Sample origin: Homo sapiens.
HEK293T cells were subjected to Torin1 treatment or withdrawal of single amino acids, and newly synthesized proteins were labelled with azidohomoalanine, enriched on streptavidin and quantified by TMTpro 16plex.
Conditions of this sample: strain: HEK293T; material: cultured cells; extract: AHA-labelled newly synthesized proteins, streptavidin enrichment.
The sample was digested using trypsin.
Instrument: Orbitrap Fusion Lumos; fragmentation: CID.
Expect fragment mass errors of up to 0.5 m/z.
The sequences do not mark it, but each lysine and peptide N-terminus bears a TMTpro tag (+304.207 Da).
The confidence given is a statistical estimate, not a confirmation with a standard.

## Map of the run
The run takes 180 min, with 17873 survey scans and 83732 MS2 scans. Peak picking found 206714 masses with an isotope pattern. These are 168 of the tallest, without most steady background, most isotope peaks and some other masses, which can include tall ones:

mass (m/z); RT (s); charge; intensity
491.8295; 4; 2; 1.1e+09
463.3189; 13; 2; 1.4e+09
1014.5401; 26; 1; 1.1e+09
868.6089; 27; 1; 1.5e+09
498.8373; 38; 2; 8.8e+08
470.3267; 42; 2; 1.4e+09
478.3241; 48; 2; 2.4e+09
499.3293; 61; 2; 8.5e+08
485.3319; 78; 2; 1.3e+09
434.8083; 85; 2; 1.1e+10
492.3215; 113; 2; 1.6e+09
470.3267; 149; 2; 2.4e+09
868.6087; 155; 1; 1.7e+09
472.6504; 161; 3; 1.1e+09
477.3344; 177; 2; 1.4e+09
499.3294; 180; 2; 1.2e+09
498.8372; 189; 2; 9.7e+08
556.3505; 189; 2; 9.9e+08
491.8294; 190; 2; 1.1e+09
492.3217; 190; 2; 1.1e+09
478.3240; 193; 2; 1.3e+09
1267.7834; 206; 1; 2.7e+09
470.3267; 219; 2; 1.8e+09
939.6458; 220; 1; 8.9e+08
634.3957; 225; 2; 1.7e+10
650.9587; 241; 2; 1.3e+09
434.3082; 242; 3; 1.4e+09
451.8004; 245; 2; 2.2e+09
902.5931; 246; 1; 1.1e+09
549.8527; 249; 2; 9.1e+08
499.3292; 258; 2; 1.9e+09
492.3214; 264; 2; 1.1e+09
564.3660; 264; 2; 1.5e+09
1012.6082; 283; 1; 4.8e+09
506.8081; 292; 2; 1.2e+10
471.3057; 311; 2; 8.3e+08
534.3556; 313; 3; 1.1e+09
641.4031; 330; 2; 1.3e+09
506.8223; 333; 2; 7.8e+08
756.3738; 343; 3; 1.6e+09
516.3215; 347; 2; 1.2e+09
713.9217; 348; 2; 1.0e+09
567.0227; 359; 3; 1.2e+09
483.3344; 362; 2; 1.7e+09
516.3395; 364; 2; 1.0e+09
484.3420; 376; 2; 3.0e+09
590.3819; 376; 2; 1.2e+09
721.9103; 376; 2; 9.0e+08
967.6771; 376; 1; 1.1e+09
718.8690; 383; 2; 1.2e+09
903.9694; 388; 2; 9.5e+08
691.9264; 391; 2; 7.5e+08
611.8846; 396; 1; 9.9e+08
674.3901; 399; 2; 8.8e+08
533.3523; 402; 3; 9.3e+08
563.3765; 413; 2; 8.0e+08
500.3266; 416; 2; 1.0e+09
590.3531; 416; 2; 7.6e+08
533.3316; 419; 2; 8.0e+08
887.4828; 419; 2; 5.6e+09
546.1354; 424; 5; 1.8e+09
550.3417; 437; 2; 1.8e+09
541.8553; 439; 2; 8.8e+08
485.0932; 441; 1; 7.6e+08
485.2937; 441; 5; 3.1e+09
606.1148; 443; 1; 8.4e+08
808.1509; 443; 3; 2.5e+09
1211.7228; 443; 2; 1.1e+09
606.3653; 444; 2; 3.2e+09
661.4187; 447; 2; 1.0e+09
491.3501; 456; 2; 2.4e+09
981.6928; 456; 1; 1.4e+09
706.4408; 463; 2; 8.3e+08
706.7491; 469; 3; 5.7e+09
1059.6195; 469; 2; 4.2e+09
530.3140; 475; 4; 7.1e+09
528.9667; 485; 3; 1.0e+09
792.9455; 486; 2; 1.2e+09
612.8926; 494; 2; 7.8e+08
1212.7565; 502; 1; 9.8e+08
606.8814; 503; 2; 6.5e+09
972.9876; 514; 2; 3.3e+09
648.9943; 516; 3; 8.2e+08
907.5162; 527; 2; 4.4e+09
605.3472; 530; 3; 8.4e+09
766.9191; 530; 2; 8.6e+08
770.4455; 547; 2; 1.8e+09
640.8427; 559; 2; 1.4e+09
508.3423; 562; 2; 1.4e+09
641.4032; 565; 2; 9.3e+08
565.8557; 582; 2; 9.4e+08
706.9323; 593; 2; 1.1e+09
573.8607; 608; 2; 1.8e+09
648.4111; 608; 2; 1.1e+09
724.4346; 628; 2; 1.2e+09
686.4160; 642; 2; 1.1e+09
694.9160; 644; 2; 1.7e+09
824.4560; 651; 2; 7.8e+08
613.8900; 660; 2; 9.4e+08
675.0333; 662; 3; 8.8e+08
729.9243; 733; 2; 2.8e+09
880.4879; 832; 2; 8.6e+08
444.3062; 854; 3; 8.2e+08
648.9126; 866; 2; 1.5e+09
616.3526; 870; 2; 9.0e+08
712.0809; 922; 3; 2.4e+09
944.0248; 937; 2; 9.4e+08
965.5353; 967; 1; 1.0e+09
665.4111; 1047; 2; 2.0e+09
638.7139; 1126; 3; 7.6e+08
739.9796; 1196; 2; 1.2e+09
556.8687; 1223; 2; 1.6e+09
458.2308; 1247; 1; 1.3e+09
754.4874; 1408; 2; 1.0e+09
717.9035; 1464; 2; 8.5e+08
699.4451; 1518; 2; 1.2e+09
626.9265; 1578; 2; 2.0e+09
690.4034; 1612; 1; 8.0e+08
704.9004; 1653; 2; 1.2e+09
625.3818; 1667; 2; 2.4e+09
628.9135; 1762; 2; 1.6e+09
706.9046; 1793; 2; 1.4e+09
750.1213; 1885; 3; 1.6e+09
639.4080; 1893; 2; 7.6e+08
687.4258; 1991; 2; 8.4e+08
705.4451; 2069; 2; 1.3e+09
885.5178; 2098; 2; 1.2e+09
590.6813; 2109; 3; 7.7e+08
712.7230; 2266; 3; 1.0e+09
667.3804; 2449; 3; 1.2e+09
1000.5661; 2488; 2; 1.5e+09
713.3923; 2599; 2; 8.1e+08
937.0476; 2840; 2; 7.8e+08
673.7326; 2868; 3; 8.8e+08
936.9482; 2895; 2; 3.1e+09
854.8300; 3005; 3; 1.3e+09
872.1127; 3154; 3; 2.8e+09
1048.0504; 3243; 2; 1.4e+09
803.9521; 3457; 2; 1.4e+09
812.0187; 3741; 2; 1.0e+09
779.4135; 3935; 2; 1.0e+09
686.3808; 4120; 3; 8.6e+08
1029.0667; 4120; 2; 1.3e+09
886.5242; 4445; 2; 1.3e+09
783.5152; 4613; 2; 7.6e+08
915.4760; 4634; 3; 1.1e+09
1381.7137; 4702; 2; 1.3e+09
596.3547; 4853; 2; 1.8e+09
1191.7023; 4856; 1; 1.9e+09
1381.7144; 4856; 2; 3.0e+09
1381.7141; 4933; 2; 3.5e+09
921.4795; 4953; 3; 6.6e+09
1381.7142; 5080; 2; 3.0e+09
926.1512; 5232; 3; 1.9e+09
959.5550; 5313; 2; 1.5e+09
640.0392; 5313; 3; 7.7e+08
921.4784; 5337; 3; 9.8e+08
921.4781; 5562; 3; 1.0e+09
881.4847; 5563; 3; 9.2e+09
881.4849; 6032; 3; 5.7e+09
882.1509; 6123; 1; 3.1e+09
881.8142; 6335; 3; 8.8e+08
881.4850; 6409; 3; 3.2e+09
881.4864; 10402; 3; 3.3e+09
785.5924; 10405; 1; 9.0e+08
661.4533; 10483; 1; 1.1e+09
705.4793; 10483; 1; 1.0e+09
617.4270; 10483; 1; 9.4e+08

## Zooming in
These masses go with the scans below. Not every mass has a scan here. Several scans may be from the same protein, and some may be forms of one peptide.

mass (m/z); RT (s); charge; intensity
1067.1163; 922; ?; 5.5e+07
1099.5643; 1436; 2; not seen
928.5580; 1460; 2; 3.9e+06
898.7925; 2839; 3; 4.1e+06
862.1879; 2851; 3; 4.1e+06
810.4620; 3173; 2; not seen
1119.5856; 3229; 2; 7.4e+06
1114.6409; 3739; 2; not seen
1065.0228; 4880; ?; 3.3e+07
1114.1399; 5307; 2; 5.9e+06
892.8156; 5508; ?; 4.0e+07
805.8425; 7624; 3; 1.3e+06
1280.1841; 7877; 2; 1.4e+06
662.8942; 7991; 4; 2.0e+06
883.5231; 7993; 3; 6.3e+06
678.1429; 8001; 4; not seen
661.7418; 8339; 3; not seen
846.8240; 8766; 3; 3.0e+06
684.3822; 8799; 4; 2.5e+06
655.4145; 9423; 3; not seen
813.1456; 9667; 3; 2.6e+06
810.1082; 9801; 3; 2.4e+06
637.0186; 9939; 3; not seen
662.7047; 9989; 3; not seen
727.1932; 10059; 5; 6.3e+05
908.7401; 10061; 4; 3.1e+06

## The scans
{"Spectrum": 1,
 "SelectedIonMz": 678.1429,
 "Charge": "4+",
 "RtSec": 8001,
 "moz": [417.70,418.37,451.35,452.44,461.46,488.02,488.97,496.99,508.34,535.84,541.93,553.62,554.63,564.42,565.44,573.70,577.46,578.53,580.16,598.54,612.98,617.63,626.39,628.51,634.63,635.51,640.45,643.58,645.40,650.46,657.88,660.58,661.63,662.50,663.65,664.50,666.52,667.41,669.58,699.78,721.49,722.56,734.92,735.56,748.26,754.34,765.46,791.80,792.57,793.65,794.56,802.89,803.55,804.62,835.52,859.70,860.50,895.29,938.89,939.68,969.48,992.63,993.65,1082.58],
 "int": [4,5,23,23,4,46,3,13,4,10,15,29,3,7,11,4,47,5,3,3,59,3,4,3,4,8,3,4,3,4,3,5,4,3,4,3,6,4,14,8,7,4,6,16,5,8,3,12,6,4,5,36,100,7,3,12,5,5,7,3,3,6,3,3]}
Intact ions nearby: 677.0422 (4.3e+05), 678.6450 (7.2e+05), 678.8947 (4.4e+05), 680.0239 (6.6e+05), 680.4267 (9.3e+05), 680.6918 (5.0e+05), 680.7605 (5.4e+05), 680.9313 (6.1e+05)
ID: LVGFISAIPANIHIYDTEK (confident, 99%)
Matched peaks: y1 451.35; y10 2+ 754.34; y11 2+ 802.89; y11 3+ 535.84; y12 2+ 859.70; b1 418.37; b4 721.49; b7 992.63; b7 2+ 496.99; b8 2+ 553.62; b4 13C 722.56; b7 13C 993.65

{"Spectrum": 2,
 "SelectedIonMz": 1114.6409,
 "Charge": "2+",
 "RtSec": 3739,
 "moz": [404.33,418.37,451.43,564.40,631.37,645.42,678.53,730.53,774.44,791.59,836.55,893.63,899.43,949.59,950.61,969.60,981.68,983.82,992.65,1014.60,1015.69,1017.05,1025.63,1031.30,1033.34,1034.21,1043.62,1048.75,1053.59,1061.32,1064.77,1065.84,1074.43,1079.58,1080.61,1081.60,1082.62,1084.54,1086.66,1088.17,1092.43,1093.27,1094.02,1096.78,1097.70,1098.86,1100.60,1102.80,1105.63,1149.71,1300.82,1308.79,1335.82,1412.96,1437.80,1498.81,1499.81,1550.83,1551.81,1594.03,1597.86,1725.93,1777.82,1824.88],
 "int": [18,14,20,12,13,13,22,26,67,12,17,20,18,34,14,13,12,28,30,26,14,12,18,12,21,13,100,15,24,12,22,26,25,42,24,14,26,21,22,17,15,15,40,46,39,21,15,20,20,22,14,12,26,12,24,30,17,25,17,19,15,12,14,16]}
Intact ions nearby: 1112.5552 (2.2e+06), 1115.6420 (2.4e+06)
ID: VVQVYADTQEINLK (confident, 99%)
Matched peaks: y1 451.43; y2 564.40; y3 678.53; y4 791.59; y6 1048.75; y7 1149.71; y9 1335.82; y10 1498.81; y11 1597.86; y12 1725.93; b1 404.33; b3 631.37; b4 730.53; b5 893.63; b7 1079.58; b9 1308.79; b10 1437.80; b11 1550.83; y4-NH3 774.44; parent-H2O 2+ 1105.63; b7 13C 1080.61; y10 13C 1499.81; b11 13C 1551.81

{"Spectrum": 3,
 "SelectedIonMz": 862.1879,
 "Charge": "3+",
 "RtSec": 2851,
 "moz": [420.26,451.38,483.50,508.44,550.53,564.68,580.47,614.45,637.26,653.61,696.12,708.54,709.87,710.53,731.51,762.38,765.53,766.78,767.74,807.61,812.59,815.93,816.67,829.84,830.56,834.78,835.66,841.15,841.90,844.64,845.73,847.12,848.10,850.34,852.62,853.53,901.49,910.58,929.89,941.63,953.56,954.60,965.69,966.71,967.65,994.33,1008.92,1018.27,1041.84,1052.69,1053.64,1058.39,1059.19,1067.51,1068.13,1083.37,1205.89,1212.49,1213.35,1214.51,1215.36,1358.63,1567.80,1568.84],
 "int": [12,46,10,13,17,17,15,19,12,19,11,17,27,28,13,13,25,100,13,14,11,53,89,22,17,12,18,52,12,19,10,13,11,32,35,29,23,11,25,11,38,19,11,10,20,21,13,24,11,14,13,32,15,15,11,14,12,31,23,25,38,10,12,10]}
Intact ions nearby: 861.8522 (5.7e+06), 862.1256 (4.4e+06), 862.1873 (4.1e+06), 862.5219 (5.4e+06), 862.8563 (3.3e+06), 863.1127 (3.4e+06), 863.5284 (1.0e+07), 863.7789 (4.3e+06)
ID: DLKPEN[+0.9840]ILVTSGGTVK (probable, 85%)
Matched peaks: y1 451.38; y2 550.53; y4 708.54; y5 765.53; y6 852.62; y7 953.56; y8 1052.69; y12 2+ 762.38; y15 2+ 1083.37; b1 420.26; b3 965.69; b3 2+ 483.50; b7 2+ 710.53; b8 2+ 766.78; b9 2+ 816.67; b11 2+ 910.58; b13 2+ 967.65; b9-H2O 2+ 807.61; y7 13C 954.60

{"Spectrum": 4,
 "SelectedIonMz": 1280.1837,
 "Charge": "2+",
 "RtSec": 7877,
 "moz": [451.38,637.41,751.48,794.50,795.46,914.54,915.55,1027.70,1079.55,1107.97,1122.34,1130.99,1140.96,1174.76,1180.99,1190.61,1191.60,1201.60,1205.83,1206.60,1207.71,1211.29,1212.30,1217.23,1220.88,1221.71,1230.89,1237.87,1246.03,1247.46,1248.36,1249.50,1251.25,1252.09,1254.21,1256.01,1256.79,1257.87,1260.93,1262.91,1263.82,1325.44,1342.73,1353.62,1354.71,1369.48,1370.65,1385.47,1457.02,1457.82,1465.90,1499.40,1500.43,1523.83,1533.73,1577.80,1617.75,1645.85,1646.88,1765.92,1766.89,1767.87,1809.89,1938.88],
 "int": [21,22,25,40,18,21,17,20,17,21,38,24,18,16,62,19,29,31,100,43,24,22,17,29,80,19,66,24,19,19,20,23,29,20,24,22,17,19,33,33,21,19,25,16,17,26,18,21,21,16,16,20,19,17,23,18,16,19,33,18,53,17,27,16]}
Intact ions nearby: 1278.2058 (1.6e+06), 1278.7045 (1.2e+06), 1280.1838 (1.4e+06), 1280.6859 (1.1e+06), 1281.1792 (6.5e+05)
ID: FGIGDGNLQYYLYNWK (probable, 90%)
Matched peaks: y1 451.38; y2 637.41; y3 751.48; y4 914.54; y5 1027.70; y6 1190.61; y7 1353.62; y11 1765.92; b5 794.50; b12 1645.85; y9-NH3 1577.80; b5 13C 795.46; y7 13C 1354.71

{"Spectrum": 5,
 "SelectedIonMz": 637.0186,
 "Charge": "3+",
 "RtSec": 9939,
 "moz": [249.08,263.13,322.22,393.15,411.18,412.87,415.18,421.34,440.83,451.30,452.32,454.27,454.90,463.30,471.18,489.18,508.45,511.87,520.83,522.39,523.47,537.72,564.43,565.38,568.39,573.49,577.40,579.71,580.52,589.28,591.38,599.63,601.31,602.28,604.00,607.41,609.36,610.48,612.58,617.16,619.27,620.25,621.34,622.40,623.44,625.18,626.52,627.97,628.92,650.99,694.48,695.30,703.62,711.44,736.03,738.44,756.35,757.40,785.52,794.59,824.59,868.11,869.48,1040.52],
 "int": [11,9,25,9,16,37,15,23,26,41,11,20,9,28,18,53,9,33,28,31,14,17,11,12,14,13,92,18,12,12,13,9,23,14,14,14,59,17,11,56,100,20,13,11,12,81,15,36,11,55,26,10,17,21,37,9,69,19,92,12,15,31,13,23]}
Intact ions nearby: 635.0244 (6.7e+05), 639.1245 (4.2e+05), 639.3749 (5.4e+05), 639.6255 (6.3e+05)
ID: ASTFLTDLFSTVFR (confident, 99%)
Matched peaks: y2 322.22; y3 421.34; y4 522.39; y5 609.36; y6 756.35; y7 869.48; b2 463.30; b3 564.43; b4 711.44; b5 824.59; b7 1040.52; b7 2+ 520.83; b8 2+ 577.40; b9 2+ 650.99; b10 2+ 694.48; b12 2+ 794.59; b13 2+ 868.11; y6-H2O 738.44; b7-H2O 2+ 511.87; b8-H2O 2+ 568.39; b11-H2O 2+ 736.03; b12-H2O 2+ 785.52; y4 13C 523.47; y5 13C 610.48; y6 13C 757.40

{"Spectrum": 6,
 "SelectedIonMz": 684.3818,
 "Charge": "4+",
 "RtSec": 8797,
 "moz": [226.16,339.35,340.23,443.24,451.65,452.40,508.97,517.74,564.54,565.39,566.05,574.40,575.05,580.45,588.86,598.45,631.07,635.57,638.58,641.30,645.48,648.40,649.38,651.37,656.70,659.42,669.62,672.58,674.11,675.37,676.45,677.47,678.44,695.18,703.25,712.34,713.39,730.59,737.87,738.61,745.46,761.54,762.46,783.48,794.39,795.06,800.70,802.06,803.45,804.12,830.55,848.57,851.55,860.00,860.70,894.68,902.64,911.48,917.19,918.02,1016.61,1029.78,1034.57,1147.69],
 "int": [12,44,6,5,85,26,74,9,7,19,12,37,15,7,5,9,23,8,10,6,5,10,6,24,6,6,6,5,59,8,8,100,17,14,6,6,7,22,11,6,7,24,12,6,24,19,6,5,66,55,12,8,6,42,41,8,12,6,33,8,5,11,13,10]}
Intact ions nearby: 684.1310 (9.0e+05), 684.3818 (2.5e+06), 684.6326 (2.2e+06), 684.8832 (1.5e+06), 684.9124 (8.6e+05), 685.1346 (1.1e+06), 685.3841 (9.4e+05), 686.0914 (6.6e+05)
ID: ETLISWLQAQMLNPQPEK (confident, 99%)
Matched peaks: y1 2+ 226.16; y2 580.45; y3 677.47; y3 2+ 339.35; y5 902.64; y6 2+ 508.97; y7 2+ 565.39; y8 2+ 631.07; y9 2+ 695.18; y10 2+ 730.59; b3 648.40; b4 761.54; b5 848.57; b6 1034.57; b7 1147.69; b8 2+ 638.58; b9 2+ 674.11; b10 2+ 737.87; b11 2+ 803.45; b12 2+ 860.00; b13 2+ 917.19; b15 2+ 1029.78; y3-H2O 659.42; b5-H2O 830.55; y1 or y5 2+ 451.65; y11 2+ or b11-H2O 2+ 794.39; y3 13C 678.44; b4 13C 762.46

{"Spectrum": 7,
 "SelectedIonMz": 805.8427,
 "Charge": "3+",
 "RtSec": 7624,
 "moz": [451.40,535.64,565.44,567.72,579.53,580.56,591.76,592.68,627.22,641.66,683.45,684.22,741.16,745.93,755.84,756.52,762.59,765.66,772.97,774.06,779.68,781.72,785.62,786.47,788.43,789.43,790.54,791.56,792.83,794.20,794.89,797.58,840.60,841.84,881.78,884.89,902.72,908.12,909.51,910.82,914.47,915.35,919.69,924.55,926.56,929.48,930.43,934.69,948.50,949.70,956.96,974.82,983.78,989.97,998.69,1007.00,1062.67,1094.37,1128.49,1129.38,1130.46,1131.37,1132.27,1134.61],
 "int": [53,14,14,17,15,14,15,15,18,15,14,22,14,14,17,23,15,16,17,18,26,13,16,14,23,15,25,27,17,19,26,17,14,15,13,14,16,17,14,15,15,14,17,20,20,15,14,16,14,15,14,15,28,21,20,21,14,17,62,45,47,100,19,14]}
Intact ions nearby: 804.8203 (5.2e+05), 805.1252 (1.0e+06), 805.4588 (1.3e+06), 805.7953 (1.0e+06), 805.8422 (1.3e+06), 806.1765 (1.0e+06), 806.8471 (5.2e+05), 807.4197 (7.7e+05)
ID: VAIFTLINEINKK (probable, 90%)
Matched peaks: y1 451.40; y8 2+ 790.54; y10 2+ 914.47; b6 949.70; b7 1062.67

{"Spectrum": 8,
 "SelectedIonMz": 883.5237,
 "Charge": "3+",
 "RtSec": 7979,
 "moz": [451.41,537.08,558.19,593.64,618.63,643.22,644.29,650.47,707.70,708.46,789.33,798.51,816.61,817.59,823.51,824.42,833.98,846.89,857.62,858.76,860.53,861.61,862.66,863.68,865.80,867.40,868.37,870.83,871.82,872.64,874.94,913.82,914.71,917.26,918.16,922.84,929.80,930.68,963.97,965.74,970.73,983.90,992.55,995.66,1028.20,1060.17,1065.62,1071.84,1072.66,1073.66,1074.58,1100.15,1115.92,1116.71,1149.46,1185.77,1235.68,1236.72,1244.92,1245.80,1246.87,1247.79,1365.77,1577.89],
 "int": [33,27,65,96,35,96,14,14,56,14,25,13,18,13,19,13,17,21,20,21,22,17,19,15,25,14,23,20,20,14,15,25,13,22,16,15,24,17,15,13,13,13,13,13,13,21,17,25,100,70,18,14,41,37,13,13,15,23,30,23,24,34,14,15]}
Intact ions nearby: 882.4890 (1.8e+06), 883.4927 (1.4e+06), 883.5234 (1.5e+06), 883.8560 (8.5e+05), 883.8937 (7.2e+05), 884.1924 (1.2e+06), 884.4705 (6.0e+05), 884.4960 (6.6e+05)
ID: VLVTVIQGAVEYPDPIAQK (probable, 90%)
Matched peaks: y1 451.41; y3 650.47; y7 1072.66; y7 2+ 537.08; y8 1235.68; y8 2+ 618.63; y14 2+ 917.26; b5 816.61; b6 929.80; b8 2+ 558.19; b9 1185.77; b9 2+ 593.64; b10 2+ 643.22; b11 2+ 707.70; b12 2+ 789.33; b5-H2O 798.51; y5 or y13 2+ 860.53; b6 13C 930.68; y7 13C 1073.66

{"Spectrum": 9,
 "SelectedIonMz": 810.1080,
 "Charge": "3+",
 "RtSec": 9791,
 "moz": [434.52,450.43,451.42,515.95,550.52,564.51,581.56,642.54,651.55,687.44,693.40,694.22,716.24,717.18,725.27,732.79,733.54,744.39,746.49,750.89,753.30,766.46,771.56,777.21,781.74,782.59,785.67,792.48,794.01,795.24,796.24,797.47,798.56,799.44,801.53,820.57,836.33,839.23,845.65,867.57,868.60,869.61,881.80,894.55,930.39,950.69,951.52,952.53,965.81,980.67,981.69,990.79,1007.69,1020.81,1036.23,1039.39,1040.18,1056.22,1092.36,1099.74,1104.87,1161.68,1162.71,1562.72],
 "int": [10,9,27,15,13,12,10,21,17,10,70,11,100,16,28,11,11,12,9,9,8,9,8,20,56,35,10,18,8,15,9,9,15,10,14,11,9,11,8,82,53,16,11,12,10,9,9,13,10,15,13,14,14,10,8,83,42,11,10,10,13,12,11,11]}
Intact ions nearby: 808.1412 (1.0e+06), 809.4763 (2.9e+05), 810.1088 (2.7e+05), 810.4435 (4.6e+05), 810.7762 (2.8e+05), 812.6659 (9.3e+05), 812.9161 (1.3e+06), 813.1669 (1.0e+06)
ID: ELFEEFDSFLPGAIIGIAR (probable, 90%)
Matched peaks: y6 642.54; y9 867.57; y9 2+ 434.52; y10 980.67; y11 2+ 564.51; b5 952.53; b6 1099.74; b9 2+ 725.27; b10 2+ 781.74; b14 2+ 950.69; b17 2+ 1092.36; b9-H2O 2+ 716.24; y9 13C 868.60

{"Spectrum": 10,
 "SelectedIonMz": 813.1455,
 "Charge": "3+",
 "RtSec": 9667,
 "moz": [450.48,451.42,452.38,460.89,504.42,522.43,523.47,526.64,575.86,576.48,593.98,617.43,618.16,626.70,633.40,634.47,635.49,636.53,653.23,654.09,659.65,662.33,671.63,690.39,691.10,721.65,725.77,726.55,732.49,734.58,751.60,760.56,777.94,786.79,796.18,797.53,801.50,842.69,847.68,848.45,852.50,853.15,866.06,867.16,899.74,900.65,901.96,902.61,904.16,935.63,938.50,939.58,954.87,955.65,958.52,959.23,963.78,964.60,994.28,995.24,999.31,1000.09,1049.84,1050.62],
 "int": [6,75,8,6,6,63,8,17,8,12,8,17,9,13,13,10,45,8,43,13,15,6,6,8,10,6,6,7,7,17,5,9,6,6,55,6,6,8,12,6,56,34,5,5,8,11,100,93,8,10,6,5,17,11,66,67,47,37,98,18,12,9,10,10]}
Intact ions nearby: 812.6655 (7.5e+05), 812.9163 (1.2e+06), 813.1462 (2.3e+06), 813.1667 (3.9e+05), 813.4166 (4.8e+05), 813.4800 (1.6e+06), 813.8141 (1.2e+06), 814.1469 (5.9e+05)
ID: TQTPLLDLMSDALVLAK (confident, 99%)
Matched peaks: y1 451.42; y2 522.43; y3 635.49; y4 734.58; y5 847.68; y9 2+ 626.70; b4 732.49; b8 2+ 593.98; b9 2+ 659.65; b11 2+ 760.56; b12 2+ 796.18; b13 2+ 852.50; b16 2+ 994.28; y2-H2O 504.42; y6-H2O 900.65; y14 2+ or b14 2+ 901.96; b15 2+ or b6 958.52; y1 13C 452.38; y2 13C 523.47; y3 13C 636.53

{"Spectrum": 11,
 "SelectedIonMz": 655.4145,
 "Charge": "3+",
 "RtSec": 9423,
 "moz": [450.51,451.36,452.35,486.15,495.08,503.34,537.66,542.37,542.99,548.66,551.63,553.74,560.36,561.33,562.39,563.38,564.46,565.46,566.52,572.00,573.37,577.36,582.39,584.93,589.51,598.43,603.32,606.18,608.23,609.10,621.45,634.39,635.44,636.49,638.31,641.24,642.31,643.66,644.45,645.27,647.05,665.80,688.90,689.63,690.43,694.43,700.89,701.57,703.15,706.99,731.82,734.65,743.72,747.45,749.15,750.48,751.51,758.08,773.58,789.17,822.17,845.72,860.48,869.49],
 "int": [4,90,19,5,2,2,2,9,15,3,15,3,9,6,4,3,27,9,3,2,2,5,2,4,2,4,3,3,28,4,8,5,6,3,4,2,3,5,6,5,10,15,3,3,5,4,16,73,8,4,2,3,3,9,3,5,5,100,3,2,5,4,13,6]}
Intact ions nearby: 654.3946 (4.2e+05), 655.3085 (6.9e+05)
ID: LLEIQSLLDAIK (likely, 80%)
Matched peaks: y1 451.36; y2 564.46; y3 635.44; y4 750.48; b4 773.58; b7 2+ 551.63; b8 2+ 608.23; b9 2+ 665.80; b10 2+ 700.89; b7-H2O 2+ 542.37; y1 13C 452.35; y2 13C 565.46; y3 13C 636.49

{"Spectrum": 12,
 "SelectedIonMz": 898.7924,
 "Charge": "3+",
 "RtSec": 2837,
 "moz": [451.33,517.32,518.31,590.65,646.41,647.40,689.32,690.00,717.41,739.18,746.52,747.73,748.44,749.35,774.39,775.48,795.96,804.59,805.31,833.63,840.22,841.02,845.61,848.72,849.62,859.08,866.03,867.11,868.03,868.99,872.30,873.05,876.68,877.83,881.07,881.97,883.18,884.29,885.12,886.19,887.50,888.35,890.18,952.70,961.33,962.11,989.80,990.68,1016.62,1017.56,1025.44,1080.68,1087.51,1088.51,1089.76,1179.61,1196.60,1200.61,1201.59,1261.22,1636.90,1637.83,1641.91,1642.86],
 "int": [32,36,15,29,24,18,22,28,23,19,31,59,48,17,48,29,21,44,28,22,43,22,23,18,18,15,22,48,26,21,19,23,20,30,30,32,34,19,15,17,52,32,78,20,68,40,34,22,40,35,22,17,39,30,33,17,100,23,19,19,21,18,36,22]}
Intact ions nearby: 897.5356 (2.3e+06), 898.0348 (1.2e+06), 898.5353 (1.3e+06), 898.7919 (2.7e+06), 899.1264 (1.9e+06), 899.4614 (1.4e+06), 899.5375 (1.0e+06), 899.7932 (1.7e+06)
ID: LQTVTGSGMSEVIANQGAENVER (confident, 99%)
Matched peaks: y4 517.32; y5 646.41; y6 717.41; y7 774.39; y9 1016.62; y10 1087.51; y11 1200.61; b4 746.52; b9 1179.61; b12 2+ 747.73; b13 2+ 804.59; b14 2+ 840.22; b16 2+ 961.33; b17 2+ 989.80; b18 2+ 1025.44; b19 2+ 1089.76; b21 2+ 1196.60; b19-H2O 2+ 1080.68; y4 13C 518.31; y7 13C 775.48; y10 13C 1088.51; y11 13C 1201.59

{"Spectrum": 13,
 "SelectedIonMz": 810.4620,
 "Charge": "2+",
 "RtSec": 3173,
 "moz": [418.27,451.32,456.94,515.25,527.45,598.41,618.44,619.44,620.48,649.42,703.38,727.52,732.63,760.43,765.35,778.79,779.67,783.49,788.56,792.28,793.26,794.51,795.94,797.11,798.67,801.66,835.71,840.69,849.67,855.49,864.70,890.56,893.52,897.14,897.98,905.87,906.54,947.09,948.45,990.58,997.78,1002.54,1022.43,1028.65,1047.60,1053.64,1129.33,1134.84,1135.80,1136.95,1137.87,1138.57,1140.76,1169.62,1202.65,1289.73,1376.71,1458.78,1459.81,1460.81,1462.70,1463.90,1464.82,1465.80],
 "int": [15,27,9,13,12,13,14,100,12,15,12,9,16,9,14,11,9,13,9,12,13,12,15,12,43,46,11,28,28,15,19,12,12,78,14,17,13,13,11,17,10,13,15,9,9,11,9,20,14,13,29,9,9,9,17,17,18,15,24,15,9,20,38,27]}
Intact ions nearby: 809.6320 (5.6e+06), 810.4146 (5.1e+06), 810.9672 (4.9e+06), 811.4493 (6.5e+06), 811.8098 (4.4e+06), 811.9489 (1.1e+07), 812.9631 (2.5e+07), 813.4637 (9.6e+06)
ID: LAEFGAEFK (probable, 90%)
Matched peaks: y1 451.32; y2 598.41; y3 727.52; y4 798.67; y5 855.49; y6 1002.54; y8 1202.65; b1 418.27; b3 618.44; b4 765.35; b6 893.52; b7 1022.43; b8 1169.62; a5 794.51; parent-H2O 2+ 801.66

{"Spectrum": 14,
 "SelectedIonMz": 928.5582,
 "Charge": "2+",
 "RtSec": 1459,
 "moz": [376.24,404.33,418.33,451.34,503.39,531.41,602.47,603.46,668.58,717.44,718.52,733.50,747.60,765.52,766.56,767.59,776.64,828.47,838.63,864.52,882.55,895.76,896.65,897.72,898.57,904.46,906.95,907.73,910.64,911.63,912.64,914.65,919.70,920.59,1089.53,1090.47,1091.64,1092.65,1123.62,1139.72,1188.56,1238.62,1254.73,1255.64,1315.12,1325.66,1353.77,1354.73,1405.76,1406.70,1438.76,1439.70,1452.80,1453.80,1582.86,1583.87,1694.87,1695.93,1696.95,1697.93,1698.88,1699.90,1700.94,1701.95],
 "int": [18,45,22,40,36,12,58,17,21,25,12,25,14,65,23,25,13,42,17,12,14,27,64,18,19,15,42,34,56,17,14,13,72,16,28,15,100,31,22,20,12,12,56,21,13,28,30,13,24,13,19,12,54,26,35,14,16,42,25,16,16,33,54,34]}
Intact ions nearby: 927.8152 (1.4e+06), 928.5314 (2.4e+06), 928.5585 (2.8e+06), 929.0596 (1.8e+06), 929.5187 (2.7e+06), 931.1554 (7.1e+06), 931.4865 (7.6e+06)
ID: VVVYPSNQTLK (confident, 99%)
Matched peaks: y1 451.34; y7 1091.64; y8 1254.73; y9 1353.77; y10 1452.80; b1 404.33; b2 503.39; b3 602.47; b4 765.52; b10 1405.76; y9-H2O 2+ 668.58; b4-H2O 747.60; a1 376.24; parent-H2O 2+ 919.70; b3 13C 603.46; b4 13C 766.56; y7 13C 1092.65; y8 13C 1255.64; y9 13C 1354.73; b10 13C 1406.70; y10 13C 1453.80

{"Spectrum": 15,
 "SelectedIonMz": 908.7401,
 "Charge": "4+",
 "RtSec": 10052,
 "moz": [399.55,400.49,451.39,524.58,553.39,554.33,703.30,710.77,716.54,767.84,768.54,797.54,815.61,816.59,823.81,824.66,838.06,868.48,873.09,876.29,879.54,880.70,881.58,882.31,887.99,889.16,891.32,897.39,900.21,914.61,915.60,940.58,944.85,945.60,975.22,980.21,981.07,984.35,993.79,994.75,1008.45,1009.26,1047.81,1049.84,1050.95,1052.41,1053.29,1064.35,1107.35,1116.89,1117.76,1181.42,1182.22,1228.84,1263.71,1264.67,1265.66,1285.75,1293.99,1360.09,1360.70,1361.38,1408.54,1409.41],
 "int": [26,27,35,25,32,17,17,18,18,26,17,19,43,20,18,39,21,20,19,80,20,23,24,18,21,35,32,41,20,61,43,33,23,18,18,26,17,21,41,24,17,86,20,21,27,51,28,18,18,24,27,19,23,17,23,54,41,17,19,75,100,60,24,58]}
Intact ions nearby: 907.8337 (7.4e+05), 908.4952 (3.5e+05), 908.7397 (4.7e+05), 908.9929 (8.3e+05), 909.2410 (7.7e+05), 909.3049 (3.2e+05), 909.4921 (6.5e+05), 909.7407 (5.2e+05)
ID: PVQSVVPEMEESGAQLLLEMLTFNPHK (confident, 99%)
Matched peaks: y1 451.39; y4 2+ 400.49; y6 1047.81; y6 2+ 524.58; y12 2+ 880.70; y13 2+ 944.85; y14 2+ 980.21; y16 2+ 1052.41; y17 2+ 1116.89; y18 2+ 1181.42; y21 2+ 1360.09; y22 2+ 1409.41; b4 716.54; b5 815.61; b6 914.61; b14 2+ 873.09; b16 2+ 993.79; b5-H2O 797.54; b5 13C 816.59; b6 13C 915.60

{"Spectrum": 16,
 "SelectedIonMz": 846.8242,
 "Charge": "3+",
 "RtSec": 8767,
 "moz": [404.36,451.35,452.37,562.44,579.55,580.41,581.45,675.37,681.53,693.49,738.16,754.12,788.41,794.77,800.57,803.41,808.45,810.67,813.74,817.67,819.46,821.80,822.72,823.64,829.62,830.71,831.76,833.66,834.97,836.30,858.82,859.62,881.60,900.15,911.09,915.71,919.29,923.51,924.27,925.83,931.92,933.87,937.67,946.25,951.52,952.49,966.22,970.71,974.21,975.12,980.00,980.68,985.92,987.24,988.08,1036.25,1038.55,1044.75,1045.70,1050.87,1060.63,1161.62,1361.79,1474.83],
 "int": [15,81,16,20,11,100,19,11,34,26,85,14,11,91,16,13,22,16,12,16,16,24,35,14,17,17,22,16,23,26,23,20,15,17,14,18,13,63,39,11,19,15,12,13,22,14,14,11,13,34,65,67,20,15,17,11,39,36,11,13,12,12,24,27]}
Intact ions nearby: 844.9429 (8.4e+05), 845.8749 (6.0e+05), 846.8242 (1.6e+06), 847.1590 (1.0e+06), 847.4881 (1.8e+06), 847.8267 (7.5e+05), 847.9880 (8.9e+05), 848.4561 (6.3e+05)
ID: VYGPSTEPLLLLEEIEK (confident, 99%)
Matched peaks: y1 451.35; y2 580.41; y3 693.49; y5 951.52; b1 404.36; b5 808.45; b7 1038.55; b10 1361.79; b10 2+ 681.53; b11 1474.83; b11 2+ 738.16; b12 2+ 794.77; b14 2+ 923.51; b15 2+ 980.00; b16 2+ 1044.75; y1 13C 452.37; y2 13C 581.45; y5 13C 952.49

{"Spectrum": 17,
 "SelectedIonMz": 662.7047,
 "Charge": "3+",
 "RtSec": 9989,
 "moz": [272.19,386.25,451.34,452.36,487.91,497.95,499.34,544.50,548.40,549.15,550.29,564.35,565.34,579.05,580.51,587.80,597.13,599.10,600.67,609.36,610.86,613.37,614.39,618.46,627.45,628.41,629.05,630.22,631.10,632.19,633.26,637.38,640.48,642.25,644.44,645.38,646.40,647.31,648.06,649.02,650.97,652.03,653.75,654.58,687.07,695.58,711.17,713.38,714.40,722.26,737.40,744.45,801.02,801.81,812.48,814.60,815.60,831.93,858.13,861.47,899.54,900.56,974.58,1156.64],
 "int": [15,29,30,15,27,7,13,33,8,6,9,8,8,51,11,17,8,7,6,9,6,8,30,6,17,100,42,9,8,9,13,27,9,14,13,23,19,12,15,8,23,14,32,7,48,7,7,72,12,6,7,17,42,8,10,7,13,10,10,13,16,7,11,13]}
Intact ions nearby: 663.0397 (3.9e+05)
ID: FFFDILSVVDLNPR (confident, 99%)
Matched peaks: y2 272.19; y3 386.25; y4 499.34; y5 614.39; y6 713.38; y7 812.48; y8 899.54; b4 861.47; b5 974.58; b6 2+ 544.50; b7 2+ 587.80; b8 2+ 637.38; b9 2+ 687.07; b10 2+ 744.45; b11 2+ 801.02; b12 2+ 858.13; y9-H2O 2+ 497.95; b7-H2O 1156.64; b7-H2O 2+ 579.05; b8-H2O 2+ 628.41; y6 13C 714.40; y8 13C 900.56

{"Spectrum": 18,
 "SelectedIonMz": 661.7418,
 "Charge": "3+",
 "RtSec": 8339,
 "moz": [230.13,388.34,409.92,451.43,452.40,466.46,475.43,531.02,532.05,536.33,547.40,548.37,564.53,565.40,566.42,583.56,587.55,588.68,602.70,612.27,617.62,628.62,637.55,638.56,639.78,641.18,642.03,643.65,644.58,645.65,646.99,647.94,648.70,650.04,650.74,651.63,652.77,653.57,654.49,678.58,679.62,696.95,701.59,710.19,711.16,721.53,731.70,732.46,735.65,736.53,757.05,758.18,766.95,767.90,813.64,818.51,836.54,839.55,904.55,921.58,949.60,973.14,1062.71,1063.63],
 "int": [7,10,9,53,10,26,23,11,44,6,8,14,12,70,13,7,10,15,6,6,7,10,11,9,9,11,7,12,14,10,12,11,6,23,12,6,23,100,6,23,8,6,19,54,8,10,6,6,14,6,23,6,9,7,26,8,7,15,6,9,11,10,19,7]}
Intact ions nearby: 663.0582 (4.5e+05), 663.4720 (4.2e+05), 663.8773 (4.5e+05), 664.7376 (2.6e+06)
Against scan 7, the neutral mass is about 432.30 Da lighter. Shared peaks include that scan's b6, b7 and y1.
ID: VAIFTLINEINK (confident, 99%)
Matched peaks: y1 451.43; y2 565.40; y3 678.58; y5 921.58; b4 735.65; b5 836.54; b6 949.60; b7 1062.71; b7 2+ 532.05; b9 2+ 653.57; b10 2+ 710.19; b11 2+ 766.95; y2-H2O 547.40; y2-NH3 548.37; y5-NH3 904.55; b5-H2O 818.51; b6-H2O 2+ 466.46; b9-H2O 2+ 644.58; b2 or b6 2+ 475.43; y1 13C 452.40; y2 13C 566.42; y3 13C 679.62; b4 13C 736.53; b7 13C 1063.63

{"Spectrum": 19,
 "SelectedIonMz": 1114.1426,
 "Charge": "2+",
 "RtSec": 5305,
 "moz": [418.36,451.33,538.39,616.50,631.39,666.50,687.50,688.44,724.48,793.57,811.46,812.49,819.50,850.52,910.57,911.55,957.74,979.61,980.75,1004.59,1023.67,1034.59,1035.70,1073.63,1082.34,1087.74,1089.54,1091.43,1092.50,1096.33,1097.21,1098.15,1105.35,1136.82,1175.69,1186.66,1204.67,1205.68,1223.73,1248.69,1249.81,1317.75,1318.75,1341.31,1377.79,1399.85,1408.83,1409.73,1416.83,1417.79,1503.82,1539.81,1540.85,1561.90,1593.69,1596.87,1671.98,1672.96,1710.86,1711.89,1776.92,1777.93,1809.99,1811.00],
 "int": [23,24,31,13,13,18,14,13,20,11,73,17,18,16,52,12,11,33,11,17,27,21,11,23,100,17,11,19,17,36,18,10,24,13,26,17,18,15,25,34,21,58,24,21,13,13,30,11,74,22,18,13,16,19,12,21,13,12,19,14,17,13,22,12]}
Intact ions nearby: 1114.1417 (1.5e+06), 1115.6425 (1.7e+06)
ID: LVNGMGQSLIVSWSK (confident, 99%)
Matched peaks: y1 451.33; y2 538.39; y3 724.48; y4 811.46; y5 910.57; y6 1023.67; y7 1136.82; y8 1223.73; y10 1408.83; y11 1539.81; y12 1596.87; y13 1710.86; y14 1809.99; b1 418.36; b3 631.39; b4 688.44; b5 819.50; b7 1004.59; b9 1204.67; b10 1317.75; b11 1416.83; b12 1503.82; b14 1776.92; b8-H2O 1073.63; b9-H2O 1186.66; b11-NH3 1399.85; b13-H2O 1671.98; parent-H2O 2+ 1105.35; y4 13C 812.49; y5 13C 911.55; b9 13C 1205.68; b10 13C 1318.75; y10 13C 1409.73; b11 13C 1417.79; y13 13C 1711.89; b14 13C 1777.93; y14 13C 1811.00

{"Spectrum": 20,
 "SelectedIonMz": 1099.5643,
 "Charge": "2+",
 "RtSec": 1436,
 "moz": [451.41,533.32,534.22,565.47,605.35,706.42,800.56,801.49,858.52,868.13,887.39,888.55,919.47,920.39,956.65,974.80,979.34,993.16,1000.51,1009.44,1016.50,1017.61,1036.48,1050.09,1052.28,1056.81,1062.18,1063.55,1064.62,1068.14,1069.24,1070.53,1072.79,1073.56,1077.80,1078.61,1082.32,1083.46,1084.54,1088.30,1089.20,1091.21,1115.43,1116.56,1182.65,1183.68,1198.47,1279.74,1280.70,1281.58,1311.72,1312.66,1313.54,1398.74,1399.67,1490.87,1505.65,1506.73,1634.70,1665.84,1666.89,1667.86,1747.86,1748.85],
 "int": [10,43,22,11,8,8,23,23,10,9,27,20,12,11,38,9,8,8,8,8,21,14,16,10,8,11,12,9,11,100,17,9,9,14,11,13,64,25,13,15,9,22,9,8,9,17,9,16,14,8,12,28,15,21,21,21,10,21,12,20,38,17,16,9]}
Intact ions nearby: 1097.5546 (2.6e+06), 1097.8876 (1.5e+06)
ID: FLQSSSEVESPAVPSSSR (probable, 90%)
Matched peaks: y5 533.32; y8 800.56; y9 887.39; y10 1016.50; y11 1115.43; y15 1505.65; b2 565.47; b8 1182.65; b9 1311.72; b10 1398.74; b13 1665.84; y10 13C 1017.61; y11 13C 1116.56; b10 13C 1399.67

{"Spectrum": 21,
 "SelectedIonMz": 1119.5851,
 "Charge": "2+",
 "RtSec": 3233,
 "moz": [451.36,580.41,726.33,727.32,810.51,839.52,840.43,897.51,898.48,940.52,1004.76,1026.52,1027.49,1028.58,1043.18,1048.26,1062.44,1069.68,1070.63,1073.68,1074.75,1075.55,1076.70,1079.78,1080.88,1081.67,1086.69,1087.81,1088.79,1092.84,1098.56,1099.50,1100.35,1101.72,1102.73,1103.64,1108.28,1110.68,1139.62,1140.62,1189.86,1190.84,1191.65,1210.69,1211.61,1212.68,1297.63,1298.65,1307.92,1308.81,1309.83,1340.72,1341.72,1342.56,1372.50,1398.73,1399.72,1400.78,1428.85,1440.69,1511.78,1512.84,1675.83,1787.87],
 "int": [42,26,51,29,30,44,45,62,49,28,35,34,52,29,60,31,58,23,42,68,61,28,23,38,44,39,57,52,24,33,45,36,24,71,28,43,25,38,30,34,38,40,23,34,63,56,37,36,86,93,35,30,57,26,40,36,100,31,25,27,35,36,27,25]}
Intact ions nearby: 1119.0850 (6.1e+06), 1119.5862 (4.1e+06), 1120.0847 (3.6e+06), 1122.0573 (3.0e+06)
ID: EEYITSALESTEEK with an M+1 precursor (probable, 90%)
Matched peaks: y1 451.36; y2 580.41; y4 810.51; y5 897.51; y6 1026.52; y7 1139.62; y8 1210.69; y9 1297.63; y10 1398.73; y11 1511.78; b3 726.33; b4 839.52; b5 940.52; b6 1027.49; b7 1098.56; b8 1211.61; b9 1340.72; b3 13C 727.32; b6 13C 1028.58; b7 13C 1099.50; b8 13C 1212.68; y9 13C 1298.65; y11 13C 1512.84

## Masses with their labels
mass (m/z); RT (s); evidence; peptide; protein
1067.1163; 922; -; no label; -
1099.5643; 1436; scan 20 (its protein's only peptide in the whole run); FLQSSSEVESPAVPSSSR; MCM10 (rests on one peptide)
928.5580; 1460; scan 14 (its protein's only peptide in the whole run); VVVYPSNQTLK; THG1L (rests on one peptide)
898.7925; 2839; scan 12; LQTVTGSGMSEVIANQGAENVER; XPOT
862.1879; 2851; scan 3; DLKPEN[+0.9840]ILVTSGGTVK; CDK4
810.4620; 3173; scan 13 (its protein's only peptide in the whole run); LAEFGAEFK; CLN5 (rests on one peptide)
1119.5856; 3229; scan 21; EEYITSALESTEEK with an M+1 precursor; KIF11
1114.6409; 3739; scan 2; VVQVYADTQEINLK; TRIM33
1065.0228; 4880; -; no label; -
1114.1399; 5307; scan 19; LVNGMGQSLIVSWSK; XPOT
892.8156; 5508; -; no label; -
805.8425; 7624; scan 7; VAIFTLINEINKK; TRIM33
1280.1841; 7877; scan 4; FGIGDGNLQYYLYNWK; NMT1
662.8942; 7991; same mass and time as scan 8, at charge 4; VLVTVIQGAVEYPDPIAQK; XPOT
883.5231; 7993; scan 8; VLVTVIQGAVEYPDPIAQK; XPOT
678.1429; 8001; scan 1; LVGFISAIPANIHIYDTEK; NMT1
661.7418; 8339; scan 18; VAIFTLINEINK; TRIM33
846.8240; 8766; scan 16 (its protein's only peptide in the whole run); VYGPSTEPLLLLEEIEK; N4BP1 (rests on one peptide)
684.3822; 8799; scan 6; ETLISWLQAQMLNPQPEK; XPOT
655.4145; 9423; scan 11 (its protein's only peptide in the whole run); LLEIQSLLDAIK (uncertain); MRFAP1L2, if the peptide is right (rests on one peptide)
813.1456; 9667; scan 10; TQTPLLDLMSDALVLAK; NMT1
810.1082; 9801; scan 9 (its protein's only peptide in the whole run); ELFEEFDSFLPGAIIGIAR; XXYLT1 (rests on one peptide)
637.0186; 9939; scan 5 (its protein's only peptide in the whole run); ASTFLTDLFSTVFR; GARRE1 (rests on one peptide)
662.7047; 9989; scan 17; FFFDILSVVDLNPR; XPOT
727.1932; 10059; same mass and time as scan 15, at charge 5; PVQSVVPEMEESGAQLLLEMLTFNPHK; CDK4
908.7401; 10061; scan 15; PVQSVVPEMEESGAQLLLEMLTFNPHK; CDK4

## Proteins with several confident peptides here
- Scans 1, 4 and 10: 3 peptides of Glycylpeptide N-tetradecanoyltransferase 1 (NMT1, P30419). These scans cover residues 222-240, 427-443 and 467-482 of its 496 residues.
- Scans 2, 7 and 18: 3 peptides of E3 ubiquitin-protein ligase TRIM33 (TRIM33, Q9UPN9). These scans cover residues 364-376 and 1044-1057 of its 1127 residues.
- Scans 3 and 15: 2 peptides of Cyclin-dependent kinase 4 (CDK4, P11802). These scans cover residues 140-155 and 256-282 of its 303 residues.
- Scans 6, 8, 12, 17 and 19: 5 peptides of Exportin-T (XPOT, O43592). These scans cover residues 81-98, 124-137, 294-308 and 802-843 of its 962 residues.